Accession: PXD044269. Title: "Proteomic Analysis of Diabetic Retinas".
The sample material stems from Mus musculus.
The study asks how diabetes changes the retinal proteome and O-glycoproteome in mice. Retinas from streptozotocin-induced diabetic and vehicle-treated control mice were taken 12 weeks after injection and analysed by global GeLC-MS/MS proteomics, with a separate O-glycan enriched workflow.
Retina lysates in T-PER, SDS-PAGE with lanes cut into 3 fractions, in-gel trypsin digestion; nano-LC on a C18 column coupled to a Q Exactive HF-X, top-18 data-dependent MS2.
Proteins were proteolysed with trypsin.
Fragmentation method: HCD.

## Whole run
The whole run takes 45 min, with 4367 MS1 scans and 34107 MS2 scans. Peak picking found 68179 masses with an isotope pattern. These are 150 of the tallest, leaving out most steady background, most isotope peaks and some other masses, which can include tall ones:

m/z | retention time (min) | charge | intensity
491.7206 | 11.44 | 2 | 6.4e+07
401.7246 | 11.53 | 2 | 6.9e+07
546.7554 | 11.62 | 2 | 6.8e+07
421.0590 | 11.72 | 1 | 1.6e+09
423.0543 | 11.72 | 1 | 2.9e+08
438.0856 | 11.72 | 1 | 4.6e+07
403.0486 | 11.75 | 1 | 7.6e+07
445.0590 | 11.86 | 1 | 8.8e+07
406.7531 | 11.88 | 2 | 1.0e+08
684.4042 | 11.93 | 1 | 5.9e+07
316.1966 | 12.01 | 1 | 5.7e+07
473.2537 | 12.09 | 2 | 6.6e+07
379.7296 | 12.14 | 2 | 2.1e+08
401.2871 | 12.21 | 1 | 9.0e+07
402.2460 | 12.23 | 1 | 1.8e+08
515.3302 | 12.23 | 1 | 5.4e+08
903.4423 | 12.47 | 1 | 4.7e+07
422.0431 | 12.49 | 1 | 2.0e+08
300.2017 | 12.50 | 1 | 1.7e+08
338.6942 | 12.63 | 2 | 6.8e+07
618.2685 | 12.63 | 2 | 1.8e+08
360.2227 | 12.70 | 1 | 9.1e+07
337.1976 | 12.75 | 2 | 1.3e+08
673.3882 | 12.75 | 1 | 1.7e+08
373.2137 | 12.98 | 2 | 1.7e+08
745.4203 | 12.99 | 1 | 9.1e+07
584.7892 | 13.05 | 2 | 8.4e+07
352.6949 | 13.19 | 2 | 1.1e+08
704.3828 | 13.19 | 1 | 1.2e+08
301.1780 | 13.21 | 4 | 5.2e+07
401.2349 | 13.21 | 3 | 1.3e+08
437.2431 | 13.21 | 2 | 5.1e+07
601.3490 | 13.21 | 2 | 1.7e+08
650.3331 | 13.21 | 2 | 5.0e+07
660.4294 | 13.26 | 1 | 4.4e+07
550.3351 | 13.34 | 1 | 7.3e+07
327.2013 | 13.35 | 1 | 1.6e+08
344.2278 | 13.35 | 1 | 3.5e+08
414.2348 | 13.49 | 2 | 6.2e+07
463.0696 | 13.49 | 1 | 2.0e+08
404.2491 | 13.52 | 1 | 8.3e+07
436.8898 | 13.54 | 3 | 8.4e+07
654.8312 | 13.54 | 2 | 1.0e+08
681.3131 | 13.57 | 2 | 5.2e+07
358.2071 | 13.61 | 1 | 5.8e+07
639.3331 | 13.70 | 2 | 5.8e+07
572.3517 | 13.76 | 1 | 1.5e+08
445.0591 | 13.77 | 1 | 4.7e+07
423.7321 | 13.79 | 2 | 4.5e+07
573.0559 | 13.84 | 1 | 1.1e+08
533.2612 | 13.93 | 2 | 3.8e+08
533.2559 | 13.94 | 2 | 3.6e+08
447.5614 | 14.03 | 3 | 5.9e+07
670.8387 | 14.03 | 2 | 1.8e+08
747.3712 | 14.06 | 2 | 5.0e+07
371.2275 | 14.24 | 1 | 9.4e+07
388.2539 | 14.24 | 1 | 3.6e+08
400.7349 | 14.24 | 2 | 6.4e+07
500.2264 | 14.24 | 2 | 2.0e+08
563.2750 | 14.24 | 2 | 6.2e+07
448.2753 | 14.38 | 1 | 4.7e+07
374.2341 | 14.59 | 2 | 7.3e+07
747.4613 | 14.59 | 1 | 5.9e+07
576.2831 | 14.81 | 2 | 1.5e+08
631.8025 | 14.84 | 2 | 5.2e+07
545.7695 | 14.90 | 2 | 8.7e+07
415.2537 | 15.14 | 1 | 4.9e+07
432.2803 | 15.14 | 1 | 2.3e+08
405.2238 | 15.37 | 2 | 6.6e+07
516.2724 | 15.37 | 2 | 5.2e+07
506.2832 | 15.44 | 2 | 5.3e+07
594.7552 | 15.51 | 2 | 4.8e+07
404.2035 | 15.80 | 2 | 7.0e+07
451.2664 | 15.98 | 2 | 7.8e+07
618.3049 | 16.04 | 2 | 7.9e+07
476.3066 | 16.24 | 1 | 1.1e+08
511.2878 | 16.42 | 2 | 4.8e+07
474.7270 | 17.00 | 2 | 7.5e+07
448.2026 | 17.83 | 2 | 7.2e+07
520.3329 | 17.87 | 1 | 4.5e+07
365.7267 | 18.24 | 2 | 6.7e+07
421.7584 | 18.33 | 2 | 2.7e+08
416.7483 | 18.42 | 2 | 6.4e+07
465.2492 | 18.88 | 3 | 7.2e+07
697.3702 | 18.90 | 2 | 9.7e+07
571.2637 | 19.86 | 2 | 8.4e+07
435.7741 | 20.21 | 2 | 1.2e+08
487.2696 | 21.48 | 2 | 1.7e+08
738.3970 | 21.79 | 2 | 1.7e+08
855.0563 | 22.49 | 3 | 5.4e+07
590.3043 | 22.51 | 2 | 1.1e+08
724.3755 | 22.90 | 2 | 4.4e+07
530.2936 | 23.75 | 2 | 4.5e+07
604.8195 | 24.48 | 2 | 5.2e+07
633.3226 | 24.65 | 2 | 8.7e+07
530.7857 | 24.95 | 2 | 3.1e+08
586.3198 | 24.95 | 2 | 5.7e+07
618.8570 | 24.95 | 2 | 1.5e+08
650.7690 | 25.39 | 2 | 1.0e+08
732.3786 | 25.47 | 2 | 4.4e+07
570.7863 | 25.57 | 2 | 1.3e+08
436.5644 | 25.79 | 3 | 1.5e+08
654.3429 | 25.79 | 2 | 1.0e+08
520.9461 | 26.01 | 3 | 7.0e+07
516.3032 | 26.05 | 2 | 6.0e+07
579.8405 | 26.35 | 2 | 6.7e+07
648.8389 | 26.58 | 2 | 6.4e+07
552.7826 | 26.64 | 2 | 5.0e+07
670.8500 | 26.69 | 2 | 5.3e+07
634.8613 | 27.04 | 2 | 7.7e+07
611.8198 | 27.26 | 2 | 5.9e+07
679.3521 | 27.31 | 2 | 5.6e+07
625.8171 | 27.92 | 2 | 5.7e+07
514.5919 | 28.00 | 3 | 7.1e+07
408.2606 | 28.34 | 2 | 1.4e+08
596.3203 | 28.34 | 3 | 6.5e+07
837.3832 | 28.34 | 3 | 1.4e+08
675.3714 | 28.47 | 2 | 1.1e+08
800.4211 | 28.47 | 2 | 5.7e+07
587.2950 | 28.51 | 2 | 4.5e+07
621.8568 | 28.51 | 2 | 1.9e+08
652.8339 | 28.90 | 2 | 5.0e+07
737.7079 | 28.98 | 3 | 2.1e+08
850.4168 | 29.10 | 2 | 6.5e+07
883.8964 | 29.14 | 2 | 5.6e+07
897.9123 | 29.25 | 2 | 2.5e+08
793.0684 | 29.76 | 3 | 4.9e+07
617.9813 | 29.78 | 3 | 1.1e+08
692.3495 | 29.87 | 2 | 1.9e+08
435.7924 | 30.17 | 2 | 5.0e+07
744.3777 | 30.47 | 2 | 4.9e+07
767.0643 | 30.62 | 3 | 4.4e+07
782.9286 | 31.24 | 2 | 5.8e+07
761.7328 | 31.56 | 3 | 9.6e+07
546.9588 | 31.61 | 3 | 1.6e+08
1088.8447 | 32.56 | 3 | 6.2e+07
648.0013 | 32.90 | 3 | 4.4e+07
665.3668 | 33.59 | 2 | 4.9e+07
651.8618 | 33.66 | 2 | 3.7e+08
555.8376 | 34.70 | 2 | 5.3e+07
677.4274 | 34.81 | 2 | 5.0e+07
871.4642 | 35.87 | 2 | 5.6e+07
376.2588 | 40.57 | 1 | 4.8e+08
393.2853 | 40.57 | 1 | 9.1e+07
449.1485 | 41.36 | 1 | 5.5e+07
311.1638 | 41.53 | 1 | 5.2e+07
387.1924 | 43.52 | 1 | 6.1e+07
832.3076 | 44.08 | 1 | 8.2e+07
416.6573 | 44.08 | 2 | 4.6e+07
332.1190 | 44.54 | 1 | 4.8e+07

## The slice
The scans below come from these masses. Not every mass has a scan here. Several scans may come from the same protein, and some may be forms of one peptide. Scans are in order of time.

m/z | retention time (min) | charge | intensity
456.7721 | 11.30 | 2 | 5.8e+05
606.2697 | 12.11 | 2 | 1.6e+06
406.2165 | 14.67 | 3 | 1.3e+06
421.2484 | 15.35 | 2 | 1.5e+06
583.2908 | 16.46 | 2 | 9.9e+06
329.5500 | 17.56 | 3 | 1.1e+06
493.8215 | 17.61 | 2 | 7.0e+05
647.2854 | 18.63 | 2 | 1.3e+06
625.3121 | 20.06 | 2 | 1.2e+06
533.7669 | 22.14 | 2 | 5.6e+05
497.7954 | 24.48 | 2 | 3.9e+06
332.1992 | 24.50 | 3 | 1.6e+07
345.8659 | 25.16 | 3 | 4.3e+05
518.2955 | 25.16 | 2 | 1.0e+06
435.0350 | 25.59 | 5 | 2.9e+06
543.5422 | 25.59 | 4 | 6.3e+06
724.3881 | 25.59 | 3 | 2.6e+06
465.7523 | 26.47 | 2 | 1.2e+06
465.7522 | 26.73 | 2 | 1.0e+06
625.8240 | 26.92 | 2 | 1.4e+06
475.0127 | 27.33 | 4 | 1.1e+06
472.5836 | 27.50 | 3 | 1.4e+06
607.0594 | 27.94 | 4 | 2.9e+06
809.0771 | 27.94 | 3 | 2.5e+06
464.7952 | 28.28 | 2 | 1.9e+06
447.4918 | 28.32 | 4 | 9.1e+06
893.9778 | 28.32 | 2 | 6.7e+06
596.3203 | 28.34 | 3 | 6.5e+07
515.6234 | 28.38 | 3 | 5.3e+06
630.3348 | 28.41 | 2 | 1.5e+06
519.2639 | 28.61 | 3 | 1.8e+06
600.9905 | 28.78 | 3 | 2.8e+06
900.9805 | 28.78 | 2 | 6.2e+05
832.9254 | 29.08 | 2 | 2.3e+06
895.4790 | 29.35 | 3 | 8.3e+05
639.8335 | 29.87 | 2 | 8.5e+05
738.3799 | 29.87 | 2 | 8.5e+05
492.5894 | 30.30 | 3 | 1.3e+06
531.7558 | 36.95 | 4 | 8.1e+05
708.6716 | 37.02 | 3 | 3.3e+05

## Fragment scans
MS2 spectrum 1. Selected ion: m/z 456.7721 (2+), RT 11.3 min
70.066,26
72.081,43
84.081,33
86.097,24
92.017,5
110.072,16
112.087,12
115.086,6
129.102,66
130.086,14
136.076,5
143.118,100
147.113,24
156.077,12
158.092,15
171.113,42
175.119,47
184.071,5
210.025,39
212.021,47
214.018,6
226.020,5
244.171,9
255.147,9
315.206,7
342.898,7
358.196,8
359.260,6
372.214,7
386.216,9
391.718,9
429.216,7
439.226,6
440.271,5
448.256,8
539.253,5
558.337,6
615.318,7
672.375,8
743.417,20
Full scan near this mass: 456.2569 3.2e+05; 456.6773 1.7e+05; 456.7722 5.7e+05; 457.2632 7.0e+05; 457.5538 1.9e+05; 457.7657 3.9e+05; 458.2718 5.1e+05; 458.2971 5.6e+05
Matched peaks: nothing assigned
Peptide matches: none found

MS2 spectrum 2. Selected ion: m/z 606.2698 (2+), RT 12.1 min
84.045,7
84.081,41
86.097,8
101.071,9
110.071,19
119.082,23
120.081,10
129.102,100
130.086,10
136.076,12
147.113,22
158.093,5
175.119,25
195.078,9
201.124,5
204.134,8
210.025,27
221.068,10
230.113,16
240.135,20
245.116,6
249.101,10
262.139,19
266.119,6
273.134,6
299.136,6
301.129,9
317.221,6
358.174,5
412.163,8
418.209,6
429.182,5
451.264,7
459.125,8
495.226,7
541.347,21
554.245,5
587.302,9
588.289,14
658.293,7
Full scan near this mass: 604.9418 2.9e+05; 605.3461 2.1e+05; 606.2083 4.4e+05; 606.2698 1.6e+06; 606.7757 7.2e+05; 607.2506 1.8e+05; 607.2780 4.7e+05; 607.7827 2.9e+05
Matched peaks:
ion	m/z
y2	262.139
y4	554.245
b2	230.113
b3	358.174
b4	495.226
b5	658.293
y2-NH3	245.116
Imm-E-H2O	84.045
Imm-K-NH3	84.081
Imm-Q	101.071
Imm-H	110.071
Imm-Y	136.076
Peptide matches:
#1 TQQHYYEKD (70%)

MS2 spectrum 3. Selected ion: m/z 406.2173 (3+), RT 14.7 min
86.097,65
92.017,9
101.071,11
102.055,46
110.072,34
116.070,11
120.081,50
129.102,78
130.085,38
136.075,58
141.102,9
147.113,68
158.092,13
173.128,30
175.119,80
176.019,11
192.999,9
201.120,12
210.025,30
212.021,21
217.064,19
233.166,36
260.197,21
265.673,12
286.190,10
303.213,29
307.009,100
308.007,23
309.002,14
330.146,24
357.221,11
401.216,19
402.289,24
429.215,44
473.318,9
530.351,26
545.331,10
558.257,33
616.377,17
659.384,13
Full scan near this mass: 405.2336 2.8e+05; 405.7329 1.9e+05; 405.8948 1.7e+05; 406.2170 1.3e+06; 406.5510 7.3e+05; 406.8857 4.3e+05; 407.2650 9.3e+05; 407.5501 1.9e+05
Matched peaks:
ion	m/z
y1	175.119
y2	303.213
y4	473.318
y5²⁺	265.673
y6	659.384
b2	217.064
b3	330.146
b4	429.215
b5	558.257
y1-NH3	158.092
y2-NH3	286.190
Imm-L/I	86.097
Imm-E	102.055
Peptide matches:
#1 M[+15.9949]S[-18.0106]LVEEGAVKR (50%)
#2 M[+15.9949]SLVE[-18.0106]EGAVKR (40%)

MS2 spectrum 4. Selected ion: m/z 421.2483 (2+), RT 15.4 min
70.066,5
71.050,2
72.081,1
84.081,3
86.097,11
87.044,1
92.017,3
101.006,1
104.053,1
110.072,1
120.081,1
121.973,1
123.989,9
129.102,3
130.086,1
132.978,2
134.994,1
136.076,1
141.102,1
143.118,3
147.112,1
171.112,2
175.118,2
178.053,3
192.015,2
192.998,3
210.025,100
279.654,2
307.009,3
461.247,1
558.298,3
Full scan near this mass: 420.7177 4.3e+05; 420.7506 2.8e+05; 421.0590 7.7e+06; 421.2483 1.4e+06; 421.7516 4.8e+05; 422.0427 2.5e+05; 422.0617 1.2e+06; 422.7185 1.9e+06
Matched peaks:
ion	m/z
y1	175.118
y4	461.247
y5	558.298
y5²⁺	279.654
b2	171.112
a2	143.118
Imm-P	70.066
Imm-L/I	86.097
Peptide matches:
#1 GIIPANTR (98%)

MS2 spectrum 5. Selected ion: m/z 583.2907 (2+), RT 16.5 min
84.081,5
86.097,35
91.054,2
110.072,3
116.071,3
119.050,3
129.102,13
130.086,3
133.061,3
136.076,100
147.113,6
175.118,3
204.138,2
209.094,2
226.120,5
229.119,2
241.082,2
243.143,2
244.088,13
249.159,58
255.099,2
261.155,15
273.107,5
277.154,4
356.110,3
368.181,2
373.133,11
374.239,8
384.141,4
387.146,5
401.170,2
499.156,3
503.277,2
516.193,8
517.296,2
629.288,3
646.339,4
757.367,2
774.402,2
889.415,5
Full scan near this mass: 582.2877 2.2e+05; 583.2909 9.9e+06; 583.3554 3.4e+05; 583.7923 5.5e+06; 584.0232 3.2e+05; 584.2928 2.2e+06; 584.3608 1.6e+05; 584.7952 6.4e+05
Matched peaks:
ion	m/z
y1	147.113
y2	261.155
y3	374.239
y4	517.296
y5	646.339
y6	774.402
b2	277.154
y1-H2O	129.102
y1-NH3	130.086
y2-H2O	243.143
y6-NH3	757.367
a2	249.159
int ID	229.119
int EE[+14.0157]-H2O	255.099
int EE[+14.0157]	273.107
int DQE	373.133
int DQEE[+14.0157]	516.193
Imm-K-NH3	84.081
Imm-L/I	86.097
Imm-Y	136.076
Peptide matches:
#1 YIDQEE[+14.0157]LNK (60%)
#2 YIDQE[+14.0157]ELNK (30%)

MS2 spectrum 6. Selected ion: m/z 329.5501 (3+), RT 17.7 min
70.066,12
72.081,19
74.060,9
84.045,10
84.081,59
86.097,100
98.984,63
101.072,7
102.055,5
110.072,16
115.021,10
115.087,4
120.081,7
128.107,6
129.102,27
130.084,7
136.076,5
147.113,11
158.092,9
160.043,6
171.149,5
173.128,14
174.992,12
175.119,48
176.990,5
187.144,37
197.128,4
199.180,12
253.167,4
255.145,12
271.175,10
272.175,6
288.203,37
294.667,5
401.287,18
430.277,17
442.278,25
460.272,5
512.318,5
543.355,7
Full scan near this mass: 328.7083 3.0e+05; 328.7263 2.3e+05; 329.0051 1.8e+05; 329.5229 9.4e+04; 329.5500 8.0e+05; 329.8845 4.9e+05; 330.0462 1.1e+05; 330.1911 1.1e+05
Matched peaks:
ion	m/z
y1	175.119
y2	288.203
y3	401.287
b2²⁺	129.102
y1-NH3	158.092
y2-NH3	271.175
y4-H2O	512.318
Imm-E-H2O	84.045
Imm-K-NH3	84.081
Imm-L/I	86.097
Imm-E	102.055
Peptide matches:
#1 KKLSELLR (98%)

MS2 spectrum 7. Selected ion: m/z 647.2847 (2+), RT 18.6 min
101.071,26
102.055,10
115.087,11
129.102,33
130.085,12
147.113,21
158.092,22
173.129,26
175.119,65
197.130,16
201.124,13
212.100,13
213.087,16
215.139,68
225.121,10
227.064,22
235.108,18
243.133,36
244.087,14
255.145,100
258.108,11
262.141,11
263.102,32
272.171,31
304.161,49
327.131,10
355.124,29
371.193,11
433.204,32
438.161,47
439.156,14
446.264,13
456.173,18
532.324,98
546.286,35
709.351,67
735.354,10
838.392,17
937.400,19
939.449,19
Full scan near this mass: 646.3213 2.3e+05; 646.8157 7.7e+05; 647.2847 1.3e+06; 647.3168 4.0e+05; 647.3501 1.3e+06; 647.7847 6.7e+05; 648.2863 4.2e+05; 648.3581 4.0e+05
Matched peaks:
ion	m/z
y1	175.119
y2	304.161
y3	433.204
y4	546.286
y5	709.351
y6	838.392
y7	939.449
b2	227.064
b3	355.124
b4	456.173
y1-NH3	158.092
b4-H2O	438.161
a3	327.131
Imm-Q	101.071
Imm-E	102.055
Peptide matches:
#1 [-18.0106]-EDQTEYLEER (75%)

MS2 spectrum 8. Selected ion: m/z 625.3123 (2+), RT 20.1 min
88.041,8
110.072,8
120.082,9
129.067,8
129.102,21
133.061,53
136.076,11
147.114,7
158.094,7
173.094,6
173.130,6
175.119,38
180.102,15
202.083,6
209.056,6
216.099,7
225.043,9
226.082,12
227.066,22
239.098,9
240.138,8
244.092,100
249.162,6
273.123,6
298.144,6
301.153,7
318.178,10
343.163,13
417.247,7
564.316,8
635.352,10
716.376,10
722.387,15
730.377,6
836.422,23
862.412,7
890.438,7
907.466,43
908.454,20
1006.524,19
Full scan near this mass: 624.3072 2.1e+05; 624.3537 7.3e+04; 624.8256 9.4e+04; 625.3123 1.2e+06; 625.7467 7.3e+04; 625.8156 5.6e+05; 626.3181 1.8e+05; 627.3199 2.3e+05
Matched peaks:
ion	m/z
y1	175.119
y2	318.178
y3	417.247
y4	564.316
y5	635.352
y6	722.387
y7	836.422
y8	907.466
b2	244.092
b3	343.163
y1-NH3	158.094
y2-NH3	301.153
y8-NH3	890.438
b2-H2O	226.082
b2-NH3	227.066
a1	88.041
a2	216.099
int NS	202.083
Imm-F	120.082
Peptide matches:
#1 DQVANSAFVE[+14.0157]R (90%)

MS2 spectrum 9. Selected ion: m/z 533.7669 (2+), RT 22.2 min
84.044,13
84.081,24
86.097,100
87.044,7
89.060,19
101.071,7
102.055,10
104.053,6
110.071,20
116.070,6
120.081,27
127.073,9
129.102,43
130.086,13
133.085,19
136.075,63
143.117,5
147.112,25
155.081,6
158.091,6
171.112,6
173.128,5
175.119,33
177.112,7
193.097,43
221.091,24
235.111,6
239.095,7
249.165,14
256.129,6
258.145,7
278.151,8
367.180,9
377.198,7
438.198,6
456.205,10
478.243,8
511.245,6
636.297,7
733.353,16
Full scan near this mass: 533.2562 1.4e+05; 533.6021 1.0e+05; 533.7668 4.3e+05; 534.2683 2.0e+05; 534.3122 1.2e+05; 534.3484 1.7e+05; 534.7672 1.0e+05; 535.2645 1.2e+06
Matched peaks:
ion	m/z
y1	147.112
y2	278.151
y6	636.297
y7	733.353
y7²⁺	367.180
b2	221.091
y1-H2O	129.102
y1-NH3	130.086
a2	193.097
int PG	155.081
int PGT	256.129
int PGTAE	456.205
Imm-E-H2O	84.044
Imm-K-NH3	84.081
Imm-L/I	86.097
Imm-E	102.055
Imm-M	104.053
Imm-Y	136.075
Peptide matches:
#1 GYLPGTAEMK (99%)

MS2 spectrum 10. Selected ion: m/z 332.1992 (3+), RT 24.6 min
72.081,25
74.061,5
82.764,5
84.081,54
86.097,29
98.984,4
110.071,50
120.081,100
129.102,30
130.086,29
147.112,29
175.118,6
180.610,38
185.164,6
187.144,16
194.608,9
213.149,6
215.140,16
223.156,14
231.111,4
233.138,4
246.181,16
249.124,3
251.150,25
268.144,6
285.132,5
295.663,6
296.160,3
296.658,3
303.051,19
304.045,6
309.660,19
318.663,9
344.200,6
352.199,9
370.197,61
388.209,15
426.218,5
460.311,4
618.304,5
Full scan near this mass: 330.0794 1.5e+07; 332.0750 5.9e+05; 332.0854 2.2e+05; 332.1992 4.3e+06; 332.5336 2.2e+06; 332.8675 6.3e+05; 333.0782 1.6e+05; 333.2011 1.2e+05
Matched peaks:
ion	m/z
y1	147.112
y1²⁺	74.061
y2	246.181
y4	460.311
b2	251.150
b3	388.209
b3²⁺	194.608
b4²⁺	268.144
b5²⁺	318.663
y1-H2O	129.102
y1-NH3	130.086
b2-H2O	233.138
b3-H2O	370.197
b5-H2O²⁺	309.660
a2	223.156
int TL-CO	187.144
int TL	215.140
int FT-H2O	231.111
int FT	249.124
int HF	285.132
Imm-V	72.081
Imm-K-NH3	84.081
Imm-L/I	86.097
Imm-H	110.071
Imm-F	120.081
Peptide matches:
#1 HLHFTLVK (99%)

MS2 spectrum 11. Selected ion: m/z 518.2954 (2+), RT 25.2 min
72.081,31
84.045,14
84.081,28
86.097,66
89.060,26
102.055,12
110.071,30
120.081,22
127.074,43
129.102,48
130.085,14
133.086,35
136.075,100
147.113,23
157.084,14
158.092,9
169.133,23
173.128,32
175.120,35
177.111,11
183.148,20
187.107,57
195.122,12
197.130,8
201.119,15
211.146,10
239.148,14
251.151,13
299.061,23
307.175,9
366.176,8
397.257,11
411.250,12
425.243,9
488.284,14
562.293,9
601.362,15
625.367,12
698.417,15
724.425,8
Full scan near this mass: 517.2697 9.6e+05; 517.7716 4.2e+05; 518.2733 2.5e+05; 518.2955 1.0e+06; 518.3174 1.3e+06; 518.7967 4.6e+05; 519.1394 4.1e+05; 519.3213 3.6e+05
Matched peaks:
ion	m/z
y1	147.113
y3	397.257
y5	625.367
y6	724.425
y7²⁺	411.250
y1-H2O	129.102
y1-NH3	130.085
a2	187.107
int DLH	366.176
int PVDL	425.243
Imm-V	72.081
Imm-K-NH3	84.081
Imm-L/I	86.097
Imm-H	110.071
Peptide matches:
#1 DVPVDLHLK (99%)

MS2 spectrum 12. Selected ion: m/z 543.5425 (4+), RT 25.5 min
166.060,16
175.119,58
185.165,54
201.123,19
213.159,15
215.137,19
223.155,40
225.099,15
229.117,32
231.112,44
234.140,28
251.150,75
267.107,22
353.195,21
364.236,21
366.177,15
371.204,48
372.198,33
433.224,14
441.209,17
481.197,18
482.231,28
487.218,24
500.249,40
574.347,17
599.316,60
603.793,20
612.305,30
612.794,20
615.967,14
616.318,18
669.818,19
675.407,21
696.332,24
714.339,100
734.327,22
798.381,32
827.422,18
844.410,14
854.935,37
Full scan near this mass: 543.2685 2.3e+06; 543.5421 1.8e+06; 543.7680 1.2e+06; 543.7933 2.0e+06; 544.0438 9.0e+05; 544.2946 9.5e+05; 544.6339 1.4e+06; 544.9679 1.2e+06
Matched peaks:
ion	m/z
y1	175.119
y6²⁺	433.224
y9²⁺	612.305
y10²⁺	669.818
y11²⁺	734.327
y12²⁺	798.381
y13²⁺	854.935
y14³⁺	615.967
b2	213.159
y9-NH3²⁺	603.793
a2	185.165
int ILH	364.236
Peptide matches:
#1 VILHLKEDQTEYLEERR (99%)

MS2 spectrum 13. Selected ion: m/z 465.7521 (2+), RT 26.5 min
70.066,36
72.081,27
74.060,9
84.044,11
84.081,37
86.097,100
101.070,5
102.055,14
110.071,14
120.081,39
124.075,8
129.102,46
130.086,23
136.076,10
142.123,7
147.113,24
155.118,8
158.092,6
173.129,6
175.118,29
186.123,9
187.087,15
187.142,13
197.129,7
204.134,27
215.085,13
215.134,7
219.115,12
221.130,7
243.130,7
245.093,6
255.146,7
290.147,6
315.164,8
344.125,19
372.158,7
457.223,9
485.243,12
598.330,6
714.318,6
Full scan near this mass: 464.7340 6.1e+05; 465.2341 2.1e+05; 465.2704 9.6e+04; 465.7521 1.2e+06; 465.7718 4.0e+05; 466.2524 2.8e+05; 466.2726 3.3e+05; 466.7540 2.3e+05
Matched peaks:
ion	m/z
y1	147.113
y2	204.134
b3	372.158
b4	485.243
b5	598.330
y1-H2O	129.102
y1-NH3	130.086
y2-H2O	186.123
y3-H2O	315.164
b2-CH4SO	197.129
Imm-E-H2O	84.044
Imm-K-NH3	84.081
Imm-L/I	86.097
Imm-E	102.055
Peptide matches:
#1 M[+15.9949]LE[-18.0106]ILEGK (80%)
#2 M[+15.9949]LEILE[-18.0106]GK (10%)

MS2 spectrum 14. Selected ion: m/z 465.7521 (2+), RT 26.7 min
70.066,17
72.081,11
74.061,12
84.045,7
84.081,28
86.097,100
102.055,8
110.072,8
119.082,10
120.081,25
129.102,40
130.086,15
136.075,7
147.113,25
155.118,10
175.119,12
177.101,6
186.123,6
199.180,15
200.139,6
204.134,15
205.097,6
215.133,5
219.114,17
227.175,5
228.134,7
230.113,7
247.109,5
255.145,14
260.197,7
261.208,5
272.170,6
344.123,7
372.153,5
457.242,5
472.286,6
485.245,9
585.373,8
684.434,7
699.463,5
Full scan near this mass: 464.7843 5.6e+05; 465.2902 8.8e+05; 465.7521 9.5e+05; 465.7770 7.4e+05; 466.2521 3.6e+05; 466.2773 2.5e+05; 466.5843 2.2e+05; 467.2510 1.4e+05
Matched peaks:
ion	m/z
y1	147.113
y2	204.134
b3	372.153
b4	485.245
y1-H2O	129.102
y1-NH3	130.086
y2-H2O	186.123
precursor-NH3²⁺	457.242
Imm-E-H2O	84.045
Imm-K-NH3	84.081
Imm-L/I	86.097
Imm-E	102.055
Peptide matches:
#1 M[+15.9949]LE[-18.0106]ILEGK (75%)
#2 M[+15.9949]LEILE[-18.0106]GK (10%)

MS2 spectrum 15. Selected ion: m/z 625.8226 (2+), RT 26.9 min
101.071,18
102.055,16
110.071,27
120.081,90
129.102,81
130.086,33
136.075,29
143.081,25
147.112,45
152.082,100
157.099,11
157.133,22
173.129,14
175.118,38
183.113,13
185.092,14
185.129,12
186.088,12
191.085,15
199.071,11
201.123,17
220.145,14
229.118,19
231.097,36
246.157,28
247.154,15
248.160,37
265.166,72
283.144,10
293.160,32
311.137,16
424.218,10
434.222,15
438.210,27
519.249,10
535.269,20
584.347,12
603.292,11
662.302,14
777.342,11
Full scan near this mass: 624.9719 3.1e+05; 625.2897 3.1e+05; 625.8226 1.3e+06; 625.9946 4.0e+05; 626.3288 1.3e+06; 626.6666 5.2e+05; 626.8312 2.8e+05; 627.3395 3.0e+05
Matched peaks:
ion	m/z
y1	147.112
y2	248.160
y4	434.222
y5	535.269
b2	293.160
b4	603.292
y1-H2O	129.102
y1-NH3	130.086
b3-H2O	438.210
a1	152.082
a2	265.166
int ET	231.097
int YF-CO	283.144
int YF	311.137
Imm-E	102.055
Imm-H	110.071
Imm-F	120.081
Imm-Y	136.075
Peptide matches:
#1 [+42.0106]-HIYFITGETK (75%)

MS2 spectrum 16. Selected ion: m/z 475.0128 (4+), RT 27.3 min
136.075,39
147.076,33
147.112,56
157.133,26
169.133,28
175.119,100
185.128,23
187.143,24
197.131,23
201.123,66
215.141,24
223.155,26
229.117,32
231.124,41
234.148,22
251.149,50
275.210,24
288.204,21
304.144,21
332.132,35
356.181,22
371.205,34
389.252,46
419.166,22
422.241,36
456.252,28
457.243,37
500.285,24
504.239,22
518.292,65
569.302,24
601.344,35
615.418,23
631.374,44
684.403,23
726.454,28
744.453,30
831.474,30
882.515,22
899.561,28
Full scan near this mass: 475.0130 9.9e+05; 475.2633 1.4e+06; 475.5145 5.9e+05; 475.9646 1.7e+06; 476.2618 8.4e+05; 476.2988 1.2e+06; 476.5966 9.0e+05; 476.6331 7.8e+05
Matched peaks:
ion	m/z
y1	175.119
y2	288.204
y3	389.252
y4	518.292
y5	631.374
y6	744.453
b9³⁺	356.181
y4-H2O	500.285
y6-H2O	726.454
int PD[-18.0106]H	332.132
int PD[-18.0106]HS	419.166
Peptide matches:
#1 KHLEINPD[-18.0106]HSIIETLR (20%)
#2 KHLE[-18.0106]INPDHSIIETLR (10%)
#3 KHLEINPDHS[-18.0106]IIETLR (5%)

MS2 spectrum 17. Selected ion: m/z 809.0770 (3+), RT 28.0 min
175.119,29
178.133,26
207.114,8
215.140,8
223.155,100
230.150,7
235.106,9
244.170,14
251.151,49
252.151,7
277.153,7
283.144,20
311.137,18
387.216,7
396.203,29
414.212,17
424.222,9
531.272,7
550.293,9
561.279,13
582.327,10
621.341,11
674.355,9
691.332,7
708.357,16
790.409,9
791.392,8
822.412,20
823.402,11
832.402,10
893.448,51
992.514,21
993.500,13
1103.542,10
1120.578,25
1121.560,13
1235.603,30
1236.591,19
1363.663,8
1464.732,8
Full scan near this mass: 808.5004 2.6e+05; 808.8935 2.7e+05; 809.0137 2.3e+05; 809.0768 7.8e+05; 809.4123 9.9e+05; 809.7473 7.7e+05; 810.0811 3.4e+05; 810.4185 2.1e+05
Matched peaks:
ion	m/z
y1	175.119
y4	550.293
y5	621.341
y6	708.357
y7	822.412
y8	893.448
y9	992.514
y10	1120.578
y11	1235.603
y13	1464.732
b2	251.151
b3	414.212
b4	561.279
b5	674.355
y6-NH3	691.332
y10-NH3	1103.542
b3-H2O	396.203
a2	223.155
int IT	215.140
int TK	230.150
int IY	277.153
int YF-CO	283.144
int YF	311.137
int IYF	424.222
Peptide matches:
#1 HIYFITGETKDQVANSAFVER (99%)

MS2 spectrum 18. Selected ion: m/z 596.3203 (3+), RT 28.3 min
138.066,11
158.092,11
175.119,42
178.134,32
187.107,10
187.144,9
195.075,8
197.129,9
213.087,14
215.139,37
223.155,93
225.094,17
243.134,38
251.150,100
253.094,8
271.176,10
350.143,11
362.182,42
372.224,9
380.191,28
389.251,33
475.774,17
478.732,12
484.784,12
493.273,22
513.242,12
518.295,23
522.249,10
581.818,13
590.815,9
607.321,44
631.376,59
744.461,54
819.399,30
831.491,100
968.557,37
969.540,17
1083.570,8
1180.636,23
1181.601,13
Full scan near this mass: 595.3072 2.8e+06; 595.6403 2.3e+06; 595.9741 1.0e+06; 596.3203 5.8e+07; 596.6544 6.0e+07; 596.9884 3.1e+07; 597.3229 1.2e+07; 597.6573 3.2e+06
Matched peaks:
ion	m/z
y1	175.119
y3	389.251
y4	518.295
y5	631.376
y6	744.461
y7	831.491
y8	968.557
y8²⁺	484.784
y9	1083.570
y10	1180.636
y10²⁺	590.815
b2	251.150
b3	380.191
b4	493.273
b5	607.321
b7	819.399
b8²⁺	478.732
b9²⁺	522.249
y1-NH3	158.092
y2-NH3	271.176
y3-NH3	372.224
y8-H2O²⁺	475.774
y10-H2O²⁺	581.818
b3-H2O	362.182
b9-H2O²⁺	513.242
a2	223.155
int TL-CO	187.144
int TL-H2O	197.129
int PD	213.087
int TL	215.139
int LE	243.134
int DH	253.094
int PDH	350.143
Peptide matches:
#1 HLEINPDHSIIETLR (99%)

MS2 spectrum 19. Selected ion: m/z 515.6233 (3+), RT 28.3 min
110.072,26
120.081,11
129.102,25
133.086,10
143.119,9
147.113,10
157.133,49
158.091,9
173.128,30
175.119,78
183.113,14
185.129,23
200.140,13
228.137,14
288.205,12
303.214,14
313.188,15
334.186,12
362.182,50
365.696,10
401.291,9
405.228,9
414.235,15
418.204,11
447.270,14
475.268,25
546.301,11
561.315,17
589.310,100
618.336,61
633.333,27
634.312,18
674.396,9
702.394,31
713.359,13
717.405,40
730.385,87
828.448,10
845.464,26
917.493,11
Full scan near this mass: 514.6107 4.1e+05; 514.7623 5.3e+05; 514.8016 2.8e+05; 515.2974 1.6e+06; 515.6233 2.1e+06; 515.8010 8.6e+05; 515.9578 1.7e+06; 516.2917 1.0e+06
Matched peaks:
ion	m/z
y1	175.119
y3	418.204
y4	546.301
y5	633.333
y6	730.385
y6²⁺	365.696
b3	362.182
b4	475.268
b5	589.310
b6	702.394
y1-NH3	158.091
y6-NH3	713.359
a3	334.186
a4	447.270
a5	561.315
a6	674.396
int IN-CO	200.140
int IN	228.137
int PSK	313.188
Imm-H	110.072
Peptide matches:
#1 [-18.0106]-ELHINLIPSKQDR (70%)

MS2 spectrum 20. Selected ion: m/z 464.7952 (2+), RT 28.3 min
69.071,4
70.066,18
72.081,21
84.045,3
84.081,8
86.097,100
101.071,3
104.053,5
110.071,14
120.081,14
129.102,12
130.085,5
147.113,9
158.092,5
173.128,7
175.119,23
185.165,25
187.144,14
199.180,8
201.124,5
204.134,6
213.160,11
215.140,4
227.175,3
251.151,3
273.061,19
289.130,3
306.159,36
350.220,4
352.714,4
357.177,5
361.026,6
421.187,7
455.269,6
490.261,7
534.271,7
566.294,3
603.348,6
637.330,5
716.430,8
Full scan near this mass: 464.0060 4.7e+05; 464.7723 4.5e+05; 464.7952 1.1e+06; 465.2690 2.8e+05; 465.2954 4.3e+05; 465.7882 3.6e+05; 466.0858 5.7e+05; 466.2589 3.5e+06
Matched peaks:
ion	m/z
y1	175.119
y4	490.261
y5	603.348
y6	716.430
b2	213.160
y1-NH3	158.092
a2	185.165
int LS-CO	173.128
int II-CO	199.180
int LS	201.124
int II	227.175
Imm-V	72.081
Imm-L/I	86.097
Peptide matches:
#1 VIILSLDR (70%)

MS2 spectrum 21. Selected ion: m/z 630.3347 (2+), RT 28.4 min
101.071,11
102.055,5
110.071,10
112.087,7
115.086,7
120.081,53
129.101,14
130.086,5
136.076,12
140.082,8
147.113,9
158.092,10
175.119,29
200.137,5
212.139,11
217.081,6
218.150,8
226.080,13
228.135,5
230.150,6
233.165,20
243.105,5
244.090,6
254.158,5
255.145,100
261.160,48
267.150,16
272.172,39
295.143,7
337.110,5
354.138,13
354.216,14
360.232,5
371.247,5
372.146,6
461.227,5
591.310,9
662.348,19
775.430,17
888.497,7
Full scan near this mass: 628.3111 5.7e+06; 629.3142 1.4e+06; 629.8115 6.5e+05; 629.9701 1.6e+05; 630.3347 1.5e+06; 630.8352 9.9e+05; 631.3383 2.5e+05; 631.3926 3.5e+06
Matched peaks:
ion	m/z
y1	175.119
y5	591.310
y6	662.348
y7	775.430
b2	244.090
b3	372.146
y1-NH3	158.092
b2-H2O	226.080
b3-H2O	354.138
a1	102.055
Imm-Q	101.071
Imm-R-NH3	112.087
Peptide matches:
#1 ENQLLASLSER (99%)

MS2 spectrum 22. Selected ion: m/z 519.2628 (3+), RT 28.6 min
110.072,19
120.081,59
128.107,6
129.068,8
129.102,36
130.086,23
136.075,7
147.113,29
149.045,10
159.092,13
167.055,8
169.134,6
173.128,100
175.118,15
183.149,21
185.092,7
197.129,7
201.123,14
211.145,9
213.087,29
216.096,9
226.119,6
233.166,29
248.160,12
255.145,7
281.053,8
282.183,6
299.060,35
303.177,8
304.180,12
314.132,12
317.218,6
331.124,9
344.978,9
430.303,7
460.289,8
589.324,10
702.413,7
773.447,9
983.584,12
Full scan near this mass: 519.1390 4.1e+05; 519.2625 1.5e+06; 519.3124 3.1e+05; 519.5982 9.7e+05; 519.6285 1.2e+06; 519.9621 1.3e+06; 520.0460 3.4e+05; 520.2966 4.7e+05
Matched peaks:
ion	m/z
y1	147.113
y3	317.218
y4	430.303
b2	201.123
y1-H2O	129.102
y1-NH3	130.086
a2	173.128
int TND	331.124
Imm-H	110.072
Imm-W	159.092
Peptide matches:
#1 SLTNDWEE[+14.0157]HLAVK (20%)
#2 SLTNDWE[+14.0157]EHLAVK (20%)

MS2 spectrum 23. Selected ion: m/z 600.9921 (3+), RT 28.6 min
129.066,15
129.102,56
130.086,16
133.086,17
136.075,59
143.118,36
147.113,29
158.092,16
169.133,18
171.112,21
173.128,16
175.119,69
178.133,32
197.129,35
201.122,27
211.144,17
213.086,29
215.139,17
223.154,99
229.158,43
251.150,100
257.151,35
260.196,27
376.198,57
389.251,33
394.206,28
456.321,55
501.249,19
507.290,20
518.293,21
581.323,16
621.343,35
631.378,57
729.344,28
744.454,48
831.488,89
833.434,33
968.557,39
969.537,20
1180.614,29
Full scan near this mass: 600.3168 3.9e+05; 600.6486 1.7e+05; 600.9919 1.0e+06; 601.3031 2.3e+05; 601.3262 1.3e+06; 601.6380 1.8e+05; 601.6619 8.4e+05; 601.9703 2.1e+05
Against scan 18, this peptide measures about 14.02 Da heavier. Shared peaks include scan 18's y1, y3, y4, y5, y6, y7, y8 and y10. Shifted by that mass: scan 18's b3 to 394.206, b4 to 507.290, b5 to 621.343.
Matched peaks:
ion	m/z
y1	175.119
y3	389.251
y4	518.293
y5	631.378
y6	744.454
y7	831.488
y8	968.557
y10	1180.614
b2	251.150
b3	394.206
b4	507.290
b5	621.343
y1-NH3	158.092
b3-H2O	376.198
a2	223.154
int SI-CO	173.128
int TL-H2O	197.129
int SI	201.122
int PD	213.086
int TL	215.139
int LE[+14.0157]	257.151
Peptide matches:
#1 HLE[+14.0157]INPDHSIIETLR (90%)

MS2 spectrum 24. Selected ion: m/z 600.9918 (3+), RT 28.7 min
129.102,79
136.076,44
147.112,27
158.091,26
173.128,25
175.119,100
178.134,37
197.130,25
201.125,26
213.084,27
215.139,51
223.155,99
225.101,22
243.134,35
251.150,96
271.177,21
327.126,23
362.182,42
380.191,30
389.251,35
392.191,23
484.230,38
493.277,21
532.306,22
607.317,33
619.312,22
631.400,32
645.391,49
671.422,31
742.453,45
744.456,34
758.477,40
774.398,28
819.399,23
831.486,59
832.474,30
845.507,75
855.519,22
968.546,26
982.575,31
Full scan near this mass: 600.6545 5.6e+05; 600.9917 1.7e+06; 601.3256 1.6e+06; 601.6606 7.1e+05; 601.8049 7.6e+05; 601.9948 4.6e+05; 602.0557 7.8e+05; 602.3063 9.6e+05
Same precursor as scan 23 and at about the same time. A modification may sit on another residue here, which would move the fragments between the two sites. The peaks in common include that scan's b2, y1 and y3.
Matched peaks:
ion	m/z
y1	175.119
y3	389.251
y4	532.306
y5	645.391
y6	758.477
y7	845.507
y8	982.575
b2	251.150
b3	380.191
b4	493.277
b5	607.317
b7	819.399
y1-NH3	158.091
y2-NH3	271.177
b3-H2O	362.182
a2	223.155
int SI-CO	173.128
int TL-H2O	197.130
int SI	201.125
int TL	215.139
int LE	243.134
Peptide matches:
#1 HLEINPDHSIIE[+14.0157]TLR (90%)

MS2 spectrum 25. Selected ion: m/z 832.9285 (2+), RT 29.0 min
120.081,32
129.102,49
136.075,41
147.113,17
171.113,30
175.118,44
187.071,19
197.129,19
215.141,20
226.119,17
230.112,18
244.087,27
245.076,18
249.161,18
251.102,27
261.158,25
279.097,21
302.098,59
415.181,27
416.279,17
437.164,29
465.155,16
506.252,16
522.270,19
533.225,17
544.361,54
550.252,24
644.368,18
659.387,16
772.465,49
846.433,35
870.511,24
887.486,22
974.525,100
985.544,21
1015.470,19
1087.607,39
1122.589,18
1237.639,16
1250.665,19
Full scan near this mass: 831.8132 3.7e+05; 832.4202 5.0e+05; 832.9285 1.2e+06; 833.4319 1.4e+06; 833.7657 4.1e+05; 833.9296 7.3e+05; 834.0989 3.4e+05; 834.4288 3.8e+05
Matched peaks:
ion	m/z
y1	147.113
y4	544.361
y5	659.387
y6	772.465
y7	887.486
y8	974.525
y9	1087.607
y10	1250.665
b2	171.113
b4	415.181
y1-H2O	129.102
int GED	302.098
Imm-Y	136.075
Peptide matches:
#1 IGEDYISDLDQLRK (99%)

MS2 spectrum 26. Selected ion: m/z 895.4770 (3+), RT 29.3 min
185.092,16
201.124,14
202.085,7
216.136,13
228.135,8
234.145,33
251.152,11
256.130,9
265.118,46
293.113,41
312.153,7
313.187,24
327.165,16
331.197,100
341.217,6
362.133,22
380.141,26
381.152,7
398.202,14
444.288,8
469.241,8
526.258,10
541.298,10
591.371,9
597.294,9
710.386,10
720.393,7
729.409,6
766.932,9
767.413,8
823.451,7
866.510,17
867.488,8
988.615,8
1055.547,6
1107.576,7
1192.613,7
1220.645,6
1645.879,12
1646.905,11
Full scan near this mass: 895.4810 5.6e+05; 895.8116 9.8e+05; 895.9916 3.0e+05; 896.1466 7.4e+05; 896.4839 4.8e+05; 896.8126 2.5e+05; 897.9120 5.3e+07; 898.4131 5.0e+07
Matched peaks:
ion	m/z
y2	234.145
y3	331.197
y4	444.288
b2	293.113
b3	380.141
y2-H2O	216.136
y3-H2O	313.187
y14-H2O²⁺	766.932
y14-NH3²⁺	767.413
y15-NH3	1646.905
y15-H2O²⁺	823.451
b3-H2O	362.133
b19-H2O²⁺	1055.547
a2	265.118
int PS	185.092
int SL	201.124
int IN	228.135
int LH	251.152
int INL	341.217
int PSKLD	541.298
Peptide matches:
#1 YESLTDPSKLDSGKELHINLIPSK (60%)

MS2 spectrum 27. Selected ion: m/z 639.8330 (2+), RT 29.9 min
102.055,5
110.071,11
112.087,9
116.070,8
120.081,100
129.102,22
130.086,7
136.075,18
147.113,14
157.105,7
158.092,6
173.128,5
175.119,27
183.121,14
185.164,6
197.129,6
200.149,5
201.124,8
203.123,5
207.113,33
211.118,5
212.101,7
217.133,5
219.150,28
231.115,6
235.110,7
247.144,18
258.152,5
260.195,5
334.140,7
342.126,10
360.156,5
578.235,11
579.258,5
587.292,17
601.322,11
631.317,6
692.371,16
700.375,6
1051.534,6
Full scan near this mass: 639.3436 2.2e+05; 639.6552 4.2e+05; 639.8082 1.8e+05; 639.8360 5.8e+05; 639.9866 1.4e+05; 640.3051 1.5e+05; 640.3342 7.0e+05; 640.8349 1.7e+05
Matched peaks:
ion	m/z
y1	175.119
y5	692.371
b5	587.292
b6	700.375
y1-NH3	158.092
b2-NH3	211.118
a2	200.149
precursor-NH3²⁺	631.317
int PFD	360.156
Imm-R-NH3	112.087
Imm-F	120.081
Peptide matches:
#1 RAPFDLFE[+14.0157]NR (40%)

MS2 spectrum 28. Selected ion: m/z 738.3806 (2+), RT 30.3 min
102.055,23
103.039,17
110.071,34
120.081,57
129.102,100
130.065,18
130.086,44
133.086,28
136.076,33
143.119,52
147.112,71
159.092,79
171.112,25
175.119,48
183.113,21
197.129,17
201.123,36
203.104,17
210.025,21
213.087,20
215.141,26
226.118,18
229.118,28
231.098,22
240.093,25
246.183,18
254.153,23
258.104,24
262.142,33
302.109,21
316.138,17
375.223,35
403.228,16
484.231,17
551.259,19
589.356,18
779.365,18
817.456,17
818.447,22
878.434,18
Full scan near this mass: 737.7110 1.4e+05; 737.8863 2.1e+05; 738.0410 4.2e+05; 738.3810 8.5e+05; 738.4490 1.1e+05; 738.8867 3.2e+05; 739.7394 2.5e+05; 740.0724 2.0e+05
Matched peaks:
ion	m/z
y1	147.112
y2	246.183
y7	818.447
b2	229.118
y1-H2O	129.102
y1-NH3	130.086
a2	201.123
Imm-W	159.092
Peptide matches:
#1 LDWDKAWDVTVK (90%)

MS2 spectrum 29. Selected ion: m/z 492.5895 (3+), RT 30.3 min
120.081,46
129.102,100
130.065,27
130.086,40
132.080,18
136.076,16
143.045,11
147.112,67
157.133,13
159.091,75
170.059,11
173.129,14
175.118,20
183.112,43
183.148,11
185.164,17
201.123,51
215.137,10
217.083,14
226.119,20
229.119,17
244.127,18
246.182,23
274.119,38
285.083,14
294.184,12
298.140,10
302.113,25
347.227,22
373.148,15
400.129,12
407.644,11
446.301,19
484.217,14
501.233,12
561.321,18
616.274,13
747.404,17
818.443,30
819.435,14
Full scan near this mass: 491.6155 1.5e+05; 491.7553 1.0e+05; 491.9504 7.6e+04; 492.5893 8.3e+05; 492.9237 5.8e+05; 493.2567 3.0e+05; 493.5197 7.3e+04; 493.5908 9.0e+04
The same neutral mass as scan 28, in a different charge state and at about the same time. The peaks in common include scan 28's b2, y1, y2 and y7.
Matched peaks:
ion	m/z
y1	147.112
y2	246.182
y3	347.227
y4	446.301
y5	561.321
y6	747.404
y7	818.443
b2	229.119
y1-H2O	129.102
y1-NH3	130.086
y4-NH3²⁺	215.137
a2	201.123
int AWD	373.148
Imm-W	159.091
Peptide matches:
#1 LDWDKAWDVTVK (99%)

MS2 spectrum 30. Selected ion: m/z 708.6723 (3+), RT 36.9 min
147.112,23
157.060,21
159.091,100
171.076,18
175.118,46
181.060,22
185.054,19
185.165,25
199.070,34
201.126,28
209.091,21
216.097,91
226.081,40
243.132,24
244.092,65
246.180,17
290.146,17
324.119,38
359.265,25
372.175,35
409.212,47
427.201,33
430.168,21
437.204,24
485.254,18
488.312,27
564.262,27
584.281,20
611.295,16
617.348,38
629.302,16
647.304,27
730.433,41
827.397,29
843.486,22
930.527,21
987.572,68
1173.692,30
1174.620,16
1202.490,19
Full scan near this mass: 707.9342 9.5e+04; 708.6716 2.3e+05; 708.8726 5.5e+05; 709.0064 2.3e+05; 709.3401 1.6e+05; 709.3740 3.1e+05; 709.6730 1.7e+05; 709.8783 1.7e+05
Matched peaks:
ion	m/z
y1	175.118
y2	290.146
y3	427.201
y4	564.262
b2	209.091
b3	324.119
b4	437.204
b5	584.281
b7	827.397
y5-CH4SO	647.304
Peptide matches:
#1 [-17.0265]-QPDLFKDIVNM[+15.9949]LM[+15.9949]HHDR (99%)
Probable second peptide in the scan: NEWGSLLEELVK [z=2] - y1 147.112, b2 244.092, y2 246.180, y3 359.265, y5 617.348, y6 730.433, y9 987.572

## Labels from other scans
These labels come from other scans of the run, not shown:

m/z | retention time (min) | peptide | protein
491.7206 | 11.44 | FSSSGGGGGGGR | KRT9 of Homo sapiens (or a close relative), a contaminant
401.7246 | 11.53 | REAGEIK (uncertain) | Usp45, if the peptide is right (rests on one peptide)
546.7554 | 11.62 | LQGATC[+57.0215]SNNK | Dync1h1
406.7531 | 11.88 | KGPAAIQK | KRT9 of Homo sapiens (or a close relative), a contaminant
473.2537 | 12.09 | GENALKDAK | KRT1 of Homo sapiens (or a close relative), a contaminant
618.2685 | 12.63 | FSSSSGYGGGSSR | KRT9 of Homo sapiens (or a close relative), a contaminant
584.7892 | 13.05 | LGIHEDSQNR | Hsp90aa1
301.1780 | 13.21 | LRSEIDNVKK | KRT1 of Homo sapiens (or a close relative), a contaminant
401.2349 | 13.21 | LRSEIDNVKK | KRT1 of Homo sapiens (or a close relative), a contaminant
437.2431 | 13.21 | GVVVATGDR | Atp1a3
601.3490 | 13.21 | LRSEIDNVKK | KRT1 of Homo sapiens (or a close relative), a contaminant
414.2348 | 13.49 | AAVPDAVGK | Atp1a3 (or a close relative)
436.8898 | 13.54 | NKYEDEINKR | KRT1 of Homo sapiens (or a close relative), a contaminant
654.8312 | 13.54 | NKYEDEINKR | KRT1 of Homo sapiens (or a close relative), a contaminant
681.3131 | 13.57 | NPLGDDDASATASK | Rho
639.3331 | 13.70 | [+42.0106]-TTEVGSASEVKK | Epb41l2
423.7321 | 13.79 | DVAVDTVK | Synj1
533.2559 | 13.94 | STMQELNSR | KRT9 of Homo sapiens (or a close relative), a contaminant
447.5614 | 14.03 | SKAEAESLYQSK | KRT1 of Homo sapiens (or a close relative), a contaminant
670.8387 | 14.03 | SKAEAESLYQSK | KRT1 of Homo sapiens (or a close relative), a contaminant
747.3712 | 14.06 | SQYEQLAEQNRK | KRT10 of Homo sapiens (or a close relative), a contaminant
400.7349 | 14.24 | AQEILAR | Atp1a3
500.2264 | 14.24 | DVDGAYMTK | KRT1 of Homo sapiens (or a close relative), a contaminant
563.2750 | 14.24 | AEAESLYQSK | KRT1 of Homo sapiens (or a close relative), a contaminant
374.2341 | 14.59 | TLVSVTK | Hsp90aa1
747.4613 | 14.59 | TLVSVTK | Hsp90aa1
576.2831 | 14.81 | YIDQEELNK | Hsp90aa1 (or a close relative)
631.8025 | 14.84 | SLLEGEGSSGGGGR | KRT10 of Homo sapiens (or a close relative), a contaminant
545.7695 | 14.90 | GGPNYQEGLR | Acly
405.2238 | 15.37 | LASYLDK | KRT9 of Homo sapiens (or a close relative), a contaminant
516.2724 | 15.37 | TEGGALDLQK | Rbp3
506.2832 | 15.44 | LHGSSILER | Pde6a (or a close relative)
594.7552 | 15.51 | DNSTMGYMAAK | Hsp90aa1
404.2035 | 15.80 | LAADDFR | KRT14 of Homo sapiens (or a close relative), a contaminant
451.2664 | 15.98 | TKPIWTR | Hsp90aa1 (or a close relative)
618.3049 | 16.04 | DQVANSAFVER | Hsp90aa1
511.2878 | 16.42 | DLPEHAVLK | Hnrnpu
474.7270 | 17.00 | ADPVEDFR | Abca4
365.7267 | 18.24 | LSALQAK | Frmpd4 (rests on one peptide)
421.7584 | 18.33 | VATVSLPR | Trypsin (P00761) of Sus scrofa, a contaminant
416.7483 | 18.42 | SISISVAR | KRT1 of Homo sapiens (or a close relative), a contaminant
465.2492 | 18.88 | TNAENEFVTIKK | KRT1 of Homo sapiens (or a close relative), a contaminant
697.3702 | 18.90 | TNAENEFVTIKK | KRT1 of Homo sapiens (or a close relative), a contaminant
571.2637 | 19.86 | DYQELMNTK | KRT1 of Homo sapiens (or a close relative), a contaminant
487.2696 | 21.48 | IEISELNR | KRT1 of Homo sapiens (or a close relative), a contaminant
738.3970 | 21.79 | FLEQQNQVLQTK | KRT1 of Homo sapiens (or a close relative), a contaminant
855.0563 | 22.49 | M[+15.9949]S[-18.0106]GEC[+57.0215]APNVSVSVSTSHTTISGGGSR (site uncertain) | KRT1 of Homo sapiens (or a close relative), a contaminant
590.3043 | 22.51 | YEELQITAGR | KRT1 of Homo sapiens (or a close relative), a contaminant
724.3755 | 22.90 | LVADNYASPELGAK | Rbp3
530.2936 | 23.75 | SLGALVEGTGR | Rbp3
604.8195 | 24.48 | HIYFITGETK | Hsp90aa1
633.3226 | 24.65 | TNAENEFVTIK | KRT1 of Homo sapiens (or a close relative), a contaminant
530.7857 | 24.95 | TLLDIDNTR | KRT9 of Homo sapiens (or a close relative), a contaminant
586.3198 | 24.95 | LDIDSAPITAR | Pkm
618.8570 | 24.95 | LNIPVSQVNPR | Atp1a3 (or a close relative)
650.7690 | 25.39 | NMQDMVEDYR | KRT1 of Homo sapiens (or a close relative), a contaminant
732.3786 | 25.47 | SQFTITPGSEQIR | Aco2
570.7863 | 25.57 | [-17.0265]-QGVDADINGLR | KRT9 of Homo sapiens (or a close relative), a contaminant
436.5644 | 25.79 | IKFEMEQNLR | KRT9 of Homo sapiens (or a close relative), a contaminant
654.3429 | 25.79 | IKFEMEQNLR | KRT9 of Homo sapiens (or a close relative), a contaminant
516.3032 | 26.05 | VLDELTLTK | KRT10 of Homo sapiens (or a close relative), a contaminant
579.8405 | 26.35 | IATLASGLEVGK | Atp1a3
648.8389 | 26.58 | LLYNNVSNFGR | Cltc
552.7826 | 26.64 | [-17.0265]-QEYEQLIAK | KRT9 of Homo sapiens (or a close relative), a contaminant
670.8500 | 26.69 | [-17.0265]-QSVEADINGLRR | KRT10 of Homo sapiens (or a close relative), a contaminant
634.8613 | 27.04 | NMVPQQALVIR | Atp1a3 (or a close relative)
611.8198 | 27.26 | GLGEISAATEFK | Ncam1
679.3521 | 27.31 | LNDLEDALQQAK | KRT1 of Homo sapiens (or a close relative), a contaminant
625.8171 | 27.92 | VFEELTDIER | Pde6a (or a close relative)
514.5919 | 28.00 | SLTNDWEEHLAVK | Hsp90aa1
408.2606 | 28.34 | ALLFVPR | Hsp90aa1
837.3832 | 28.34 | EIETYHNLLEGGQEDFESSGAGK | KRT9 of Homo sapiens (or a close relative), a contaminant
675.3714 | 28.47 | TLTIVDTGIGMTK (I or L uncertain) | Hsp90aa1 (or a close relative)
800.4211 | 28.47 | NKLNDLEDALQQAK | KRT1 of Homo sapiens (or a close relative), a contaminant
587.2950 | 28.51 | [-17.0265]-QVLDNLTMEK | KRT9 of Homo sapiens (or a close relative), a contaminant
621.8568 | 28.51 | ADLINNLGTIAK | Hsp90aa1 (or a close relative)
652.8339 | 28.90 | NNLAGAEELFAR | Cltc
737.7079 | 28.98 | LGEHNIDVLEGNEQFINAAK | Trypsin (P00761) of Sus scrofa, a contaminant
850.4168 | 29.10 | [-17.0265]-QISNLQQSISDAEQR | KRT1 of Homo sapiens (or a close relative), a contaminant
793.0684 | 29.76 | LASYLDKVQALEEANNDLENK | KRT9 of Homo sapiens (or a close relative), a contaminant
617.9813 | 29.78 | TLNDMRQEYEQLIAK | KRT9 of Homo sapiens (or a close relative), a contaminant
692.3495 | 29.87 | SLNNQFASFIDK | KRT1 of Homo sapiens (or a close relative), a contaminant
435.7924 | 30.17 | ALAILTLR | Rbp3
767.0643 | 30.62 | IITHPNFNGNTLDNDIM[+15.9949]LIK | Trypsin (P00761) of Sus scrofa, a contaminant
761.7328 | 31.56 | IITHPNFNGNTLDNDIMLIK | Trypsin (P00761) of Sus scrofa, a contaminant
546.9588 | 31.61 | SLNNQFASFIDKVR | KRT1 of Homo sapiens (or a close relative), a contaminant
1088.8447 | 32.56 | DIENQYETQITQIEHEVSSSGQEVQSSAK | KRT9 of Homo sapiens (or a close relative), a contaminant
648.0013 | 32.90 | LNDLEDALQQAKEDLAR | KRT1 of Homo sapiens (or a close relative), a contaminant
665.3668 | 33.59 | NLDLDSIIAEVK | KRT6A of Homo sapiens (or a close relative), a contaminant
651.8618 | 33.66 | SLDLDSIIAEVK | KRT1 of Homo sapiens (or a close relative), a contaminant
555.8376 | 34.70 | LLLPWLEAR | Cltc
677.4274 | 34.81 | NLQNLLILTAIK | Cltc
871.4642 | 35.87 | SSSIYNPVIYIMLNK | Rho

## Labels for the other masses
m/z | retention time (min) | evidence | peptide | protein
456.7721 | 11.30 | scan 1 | unlabelled | -
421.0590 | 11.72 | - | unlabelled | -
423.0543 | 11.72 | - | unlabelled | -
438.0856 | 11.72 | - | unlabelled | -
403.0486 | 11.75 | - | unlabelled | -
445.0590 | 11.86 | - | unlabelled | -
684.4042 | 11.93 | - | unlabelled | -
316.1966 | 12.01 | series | probably a PEG-type polymer or detergent, one of a series with steps of C2H4O | -
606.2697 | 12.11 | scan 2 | TQQHYYEKD (uncertain) | Pygm, if the peptide is right
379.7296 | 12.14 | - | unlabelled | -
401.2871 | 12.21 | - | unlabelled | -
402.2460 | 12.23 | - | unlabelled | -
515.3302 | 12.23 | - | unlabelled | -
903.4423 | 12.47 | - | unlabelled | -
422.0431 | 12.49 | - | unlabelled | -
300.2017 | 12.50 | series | probably a PEG-type polymer or detergent, one of a series with steps of C2H4O | -
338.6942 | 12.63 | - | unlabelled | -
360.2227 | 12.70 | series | probably a PEG-type polymer or detergent, one of a series with steps of C2H4O | -
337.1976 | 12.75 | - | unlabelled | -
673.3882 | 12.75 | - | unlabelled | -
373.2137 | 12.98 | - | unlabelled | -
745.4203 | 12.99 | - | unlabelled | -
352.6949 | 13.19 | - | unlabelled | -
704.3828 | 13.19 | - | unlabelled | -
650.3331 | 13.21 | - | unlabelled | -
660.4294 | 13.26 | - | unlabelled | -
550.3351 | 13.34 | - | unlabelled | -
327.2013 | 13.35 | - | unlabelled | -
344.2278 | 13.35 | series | probably a PEG-type polymer or detergent, one of a series with steps of C2H4O | -
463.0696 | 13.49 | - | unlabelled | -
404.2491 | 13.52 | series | probably a PEG-type polymer or detergent, one of a series with steps of C2H4O | -
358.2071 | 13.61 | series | probably a PEG-type polymer or detergent, one of a series with steps of C2H4O | -
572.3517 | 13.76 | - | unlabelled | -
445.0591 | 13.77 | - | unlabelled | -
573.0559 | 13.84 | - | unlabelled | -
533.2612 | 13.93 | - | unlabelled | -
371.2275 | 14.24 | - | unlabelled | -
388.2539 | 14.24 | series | probably a PEG-type polymer or detergent, one of a series with steps of C2H4O | -
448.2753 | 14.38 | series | probably a PEG-type polymer or detergent, one of a series with steps of C2H4O | -
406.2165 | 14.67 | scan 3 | M[+15.9949]S[-18.0106]LVEEGAVKR (site uncertain) | Pygm
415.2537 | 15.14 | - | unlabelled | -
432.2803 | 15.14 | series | probably a PEG-type polymer or detergent, one of a series with steps of C2H4O | -
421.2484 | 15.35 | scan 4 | GIIPANTR | Bbs2
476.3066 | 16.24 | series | probably a PEG-type polymer or detergent, one of a series with steps of C2H4O | -
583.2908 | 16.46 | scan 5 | YIDQEE[+14.0157]LNK (site uncertain) | Hsp90aa1 (or a close relative)
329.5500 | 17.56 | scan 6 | KKLSELLR | Hsp90aa1
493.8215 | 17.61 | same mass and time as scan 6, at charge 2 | KKLSELLR | Hsp90aa1
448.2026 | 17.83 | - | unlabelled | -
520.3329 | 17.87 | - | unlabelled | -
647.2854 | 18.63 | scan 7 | [-18.0106]-EDQTEYLEER (uncertain) | Hsp90aa1 (or a close relative), if the peptide is right
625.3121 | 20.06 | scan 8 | DQVANSAFVE[+14.0157]R | Hsp90aa1
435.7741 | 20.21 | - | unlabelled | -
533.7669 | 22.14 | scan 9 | GYLPGTAEMK | Bbs2
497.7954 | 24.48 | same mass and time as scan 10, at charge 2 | HLHFTLVK | Pygm (or a close relative)
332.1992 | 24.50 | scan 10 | HLHFTLVK | Pygm (or a close relative)
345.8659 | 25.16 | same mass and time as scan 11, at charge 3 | DVPVDLHLK | Bbs2
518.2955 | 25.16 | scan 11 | DVPVDLHLK | Bbs2
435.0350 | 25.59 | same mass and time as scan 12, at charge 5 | VILHLKEDQTEYLEERR | Hsp90aa1 (or a close relative)
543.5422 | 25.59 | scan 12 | VILHLKEDQTEYLEERR | Hsp90aa1 (or a close relative)
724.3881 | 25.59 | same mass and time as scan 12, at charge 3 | VILHLKEDQTEYLEERR | Hsp90aa1 (or a close relative)
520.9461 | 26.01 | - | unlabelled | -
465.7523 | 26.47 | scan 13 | M[+15.9949]LE[-18.0106]ILEGK (site uncertain) | Eif4g2
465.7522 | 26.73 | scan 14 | M[+15.9949]LE[-18.0106]ILEGK (site uncertain) | Eif4g2
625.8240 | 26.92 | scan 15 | [+42.0106]-HIYFITGETK (uncertain) | Hsp90aa1, if the peptide is right
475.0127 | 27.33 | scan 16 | KHLEINPD[-18.0106]HSIIETLR (only a guess) | Hsp90aa1, if the peptide is right
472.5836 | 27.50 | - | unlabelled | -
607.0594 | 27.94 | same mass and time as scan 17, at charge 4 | HIYFITGETKDQVANSAFVER | Hsp90aa1
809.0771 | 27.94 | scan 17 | HIYFITGETKDQVANSAFVER | Hsp90aa1
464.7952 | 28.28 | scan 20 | VIILSLDR (uncertain) | Eif4g2, if the peptide is right
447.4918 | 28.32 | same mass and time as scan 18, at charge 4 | HLEINPDHSIIETLR | Hsp90aa1
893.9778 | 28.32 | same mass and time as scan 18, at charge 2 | HLEINPDHSIIETLR | Hsp90aa1
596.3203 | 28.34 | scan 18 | HLEINPDHSIIETLR | Hsp90aa1
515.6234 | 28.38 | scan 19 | [-18.0106]-ELHINLIPSKQDR (uncertain) | Hsp90aa1, if the peptide is right
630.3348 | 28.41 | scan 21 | ENQLLASLSER | Fyco1
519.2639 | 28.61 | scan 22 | SLTNDWEE[+14.0157]HLAVK (only a guess) | Hsp90aa1, if the peptide is right
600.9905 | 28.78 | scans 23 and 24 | HLE[+14.0157]INPDHSIIETLR | Hsp90aa1
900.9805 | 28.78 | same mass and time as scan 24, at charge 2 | HLEINPDHSIIE[+14.0157]TLR | Hsp90aa1
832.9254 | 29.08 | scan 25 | IGEDYISDLDQLRK | Pygm
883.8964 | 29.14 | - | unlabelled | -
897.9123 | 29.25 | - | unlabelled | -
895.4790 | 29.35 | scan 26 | YESLTDPSKLDSGKELHINLIPSK (uncertain) | Hsp90aa1, if the peptide is right
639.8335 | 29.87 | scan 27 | RAPFDLFE[+14.0157]NR (only a guess) | Hsp90aa1, if the peptide is right
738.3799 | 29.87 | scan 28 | LDWDKAWDVTVK | Pygm
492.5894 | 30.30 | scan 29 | LDWDKAWDVTVK | Pygm
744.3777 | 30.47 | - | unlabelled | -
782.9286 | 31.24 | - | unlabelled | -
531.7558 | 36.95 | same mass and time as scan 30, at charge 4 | [-17.0265]-QPDLFKDIVNM[+15.9949]LM[+15.9949]HHDR | Pygm
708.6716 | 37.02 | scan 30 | [-17.0265]-QPDLFKDIVNM[+15.9949]LM[+15.9949]HHDR | Pygm
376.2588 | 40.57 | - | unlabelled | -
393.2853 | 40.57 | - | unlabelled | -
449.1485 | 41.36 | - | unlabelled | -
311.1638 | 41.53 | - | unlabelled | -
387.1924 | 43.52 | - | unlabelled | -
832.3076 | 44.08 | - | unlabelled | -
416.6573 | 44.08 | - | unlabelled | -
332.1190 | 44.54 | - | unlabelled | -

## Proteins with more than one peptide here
- Scans 3, 10, 25, 28, 29 and 30: 5 peptides of Glycogen phosphorylase, muscle form (Pygm, Q9WUB3). These scans cover residues 35-42, 360-371, 429-439, 508-521 and 755-771 of its 842 residues. 1 of the peptides could also come from a close relative. Scan 2 may belong here too.
- Scans 4, 9 and 11: 3 peptides of BBSome complex member BBS2 (Bbs2, Q9CWF6). These scans cover residues 316-325, 375-382 and 450-458 of its 721 residues.
- Scans 5, 6, 8, 12, 17, 18, 23 and 24: 6 peptides of Heat shock protein HSP 90-alpha (Hsp90aa1, P07901). These scans cover residues 186-202, 285-293, 458-465, 491-511 and 634-648 of its 733 residues. 2 of the peptides could also come from a close relative. Scans 7, 15, 16, 19, 22, 26 and 27 may belong here too.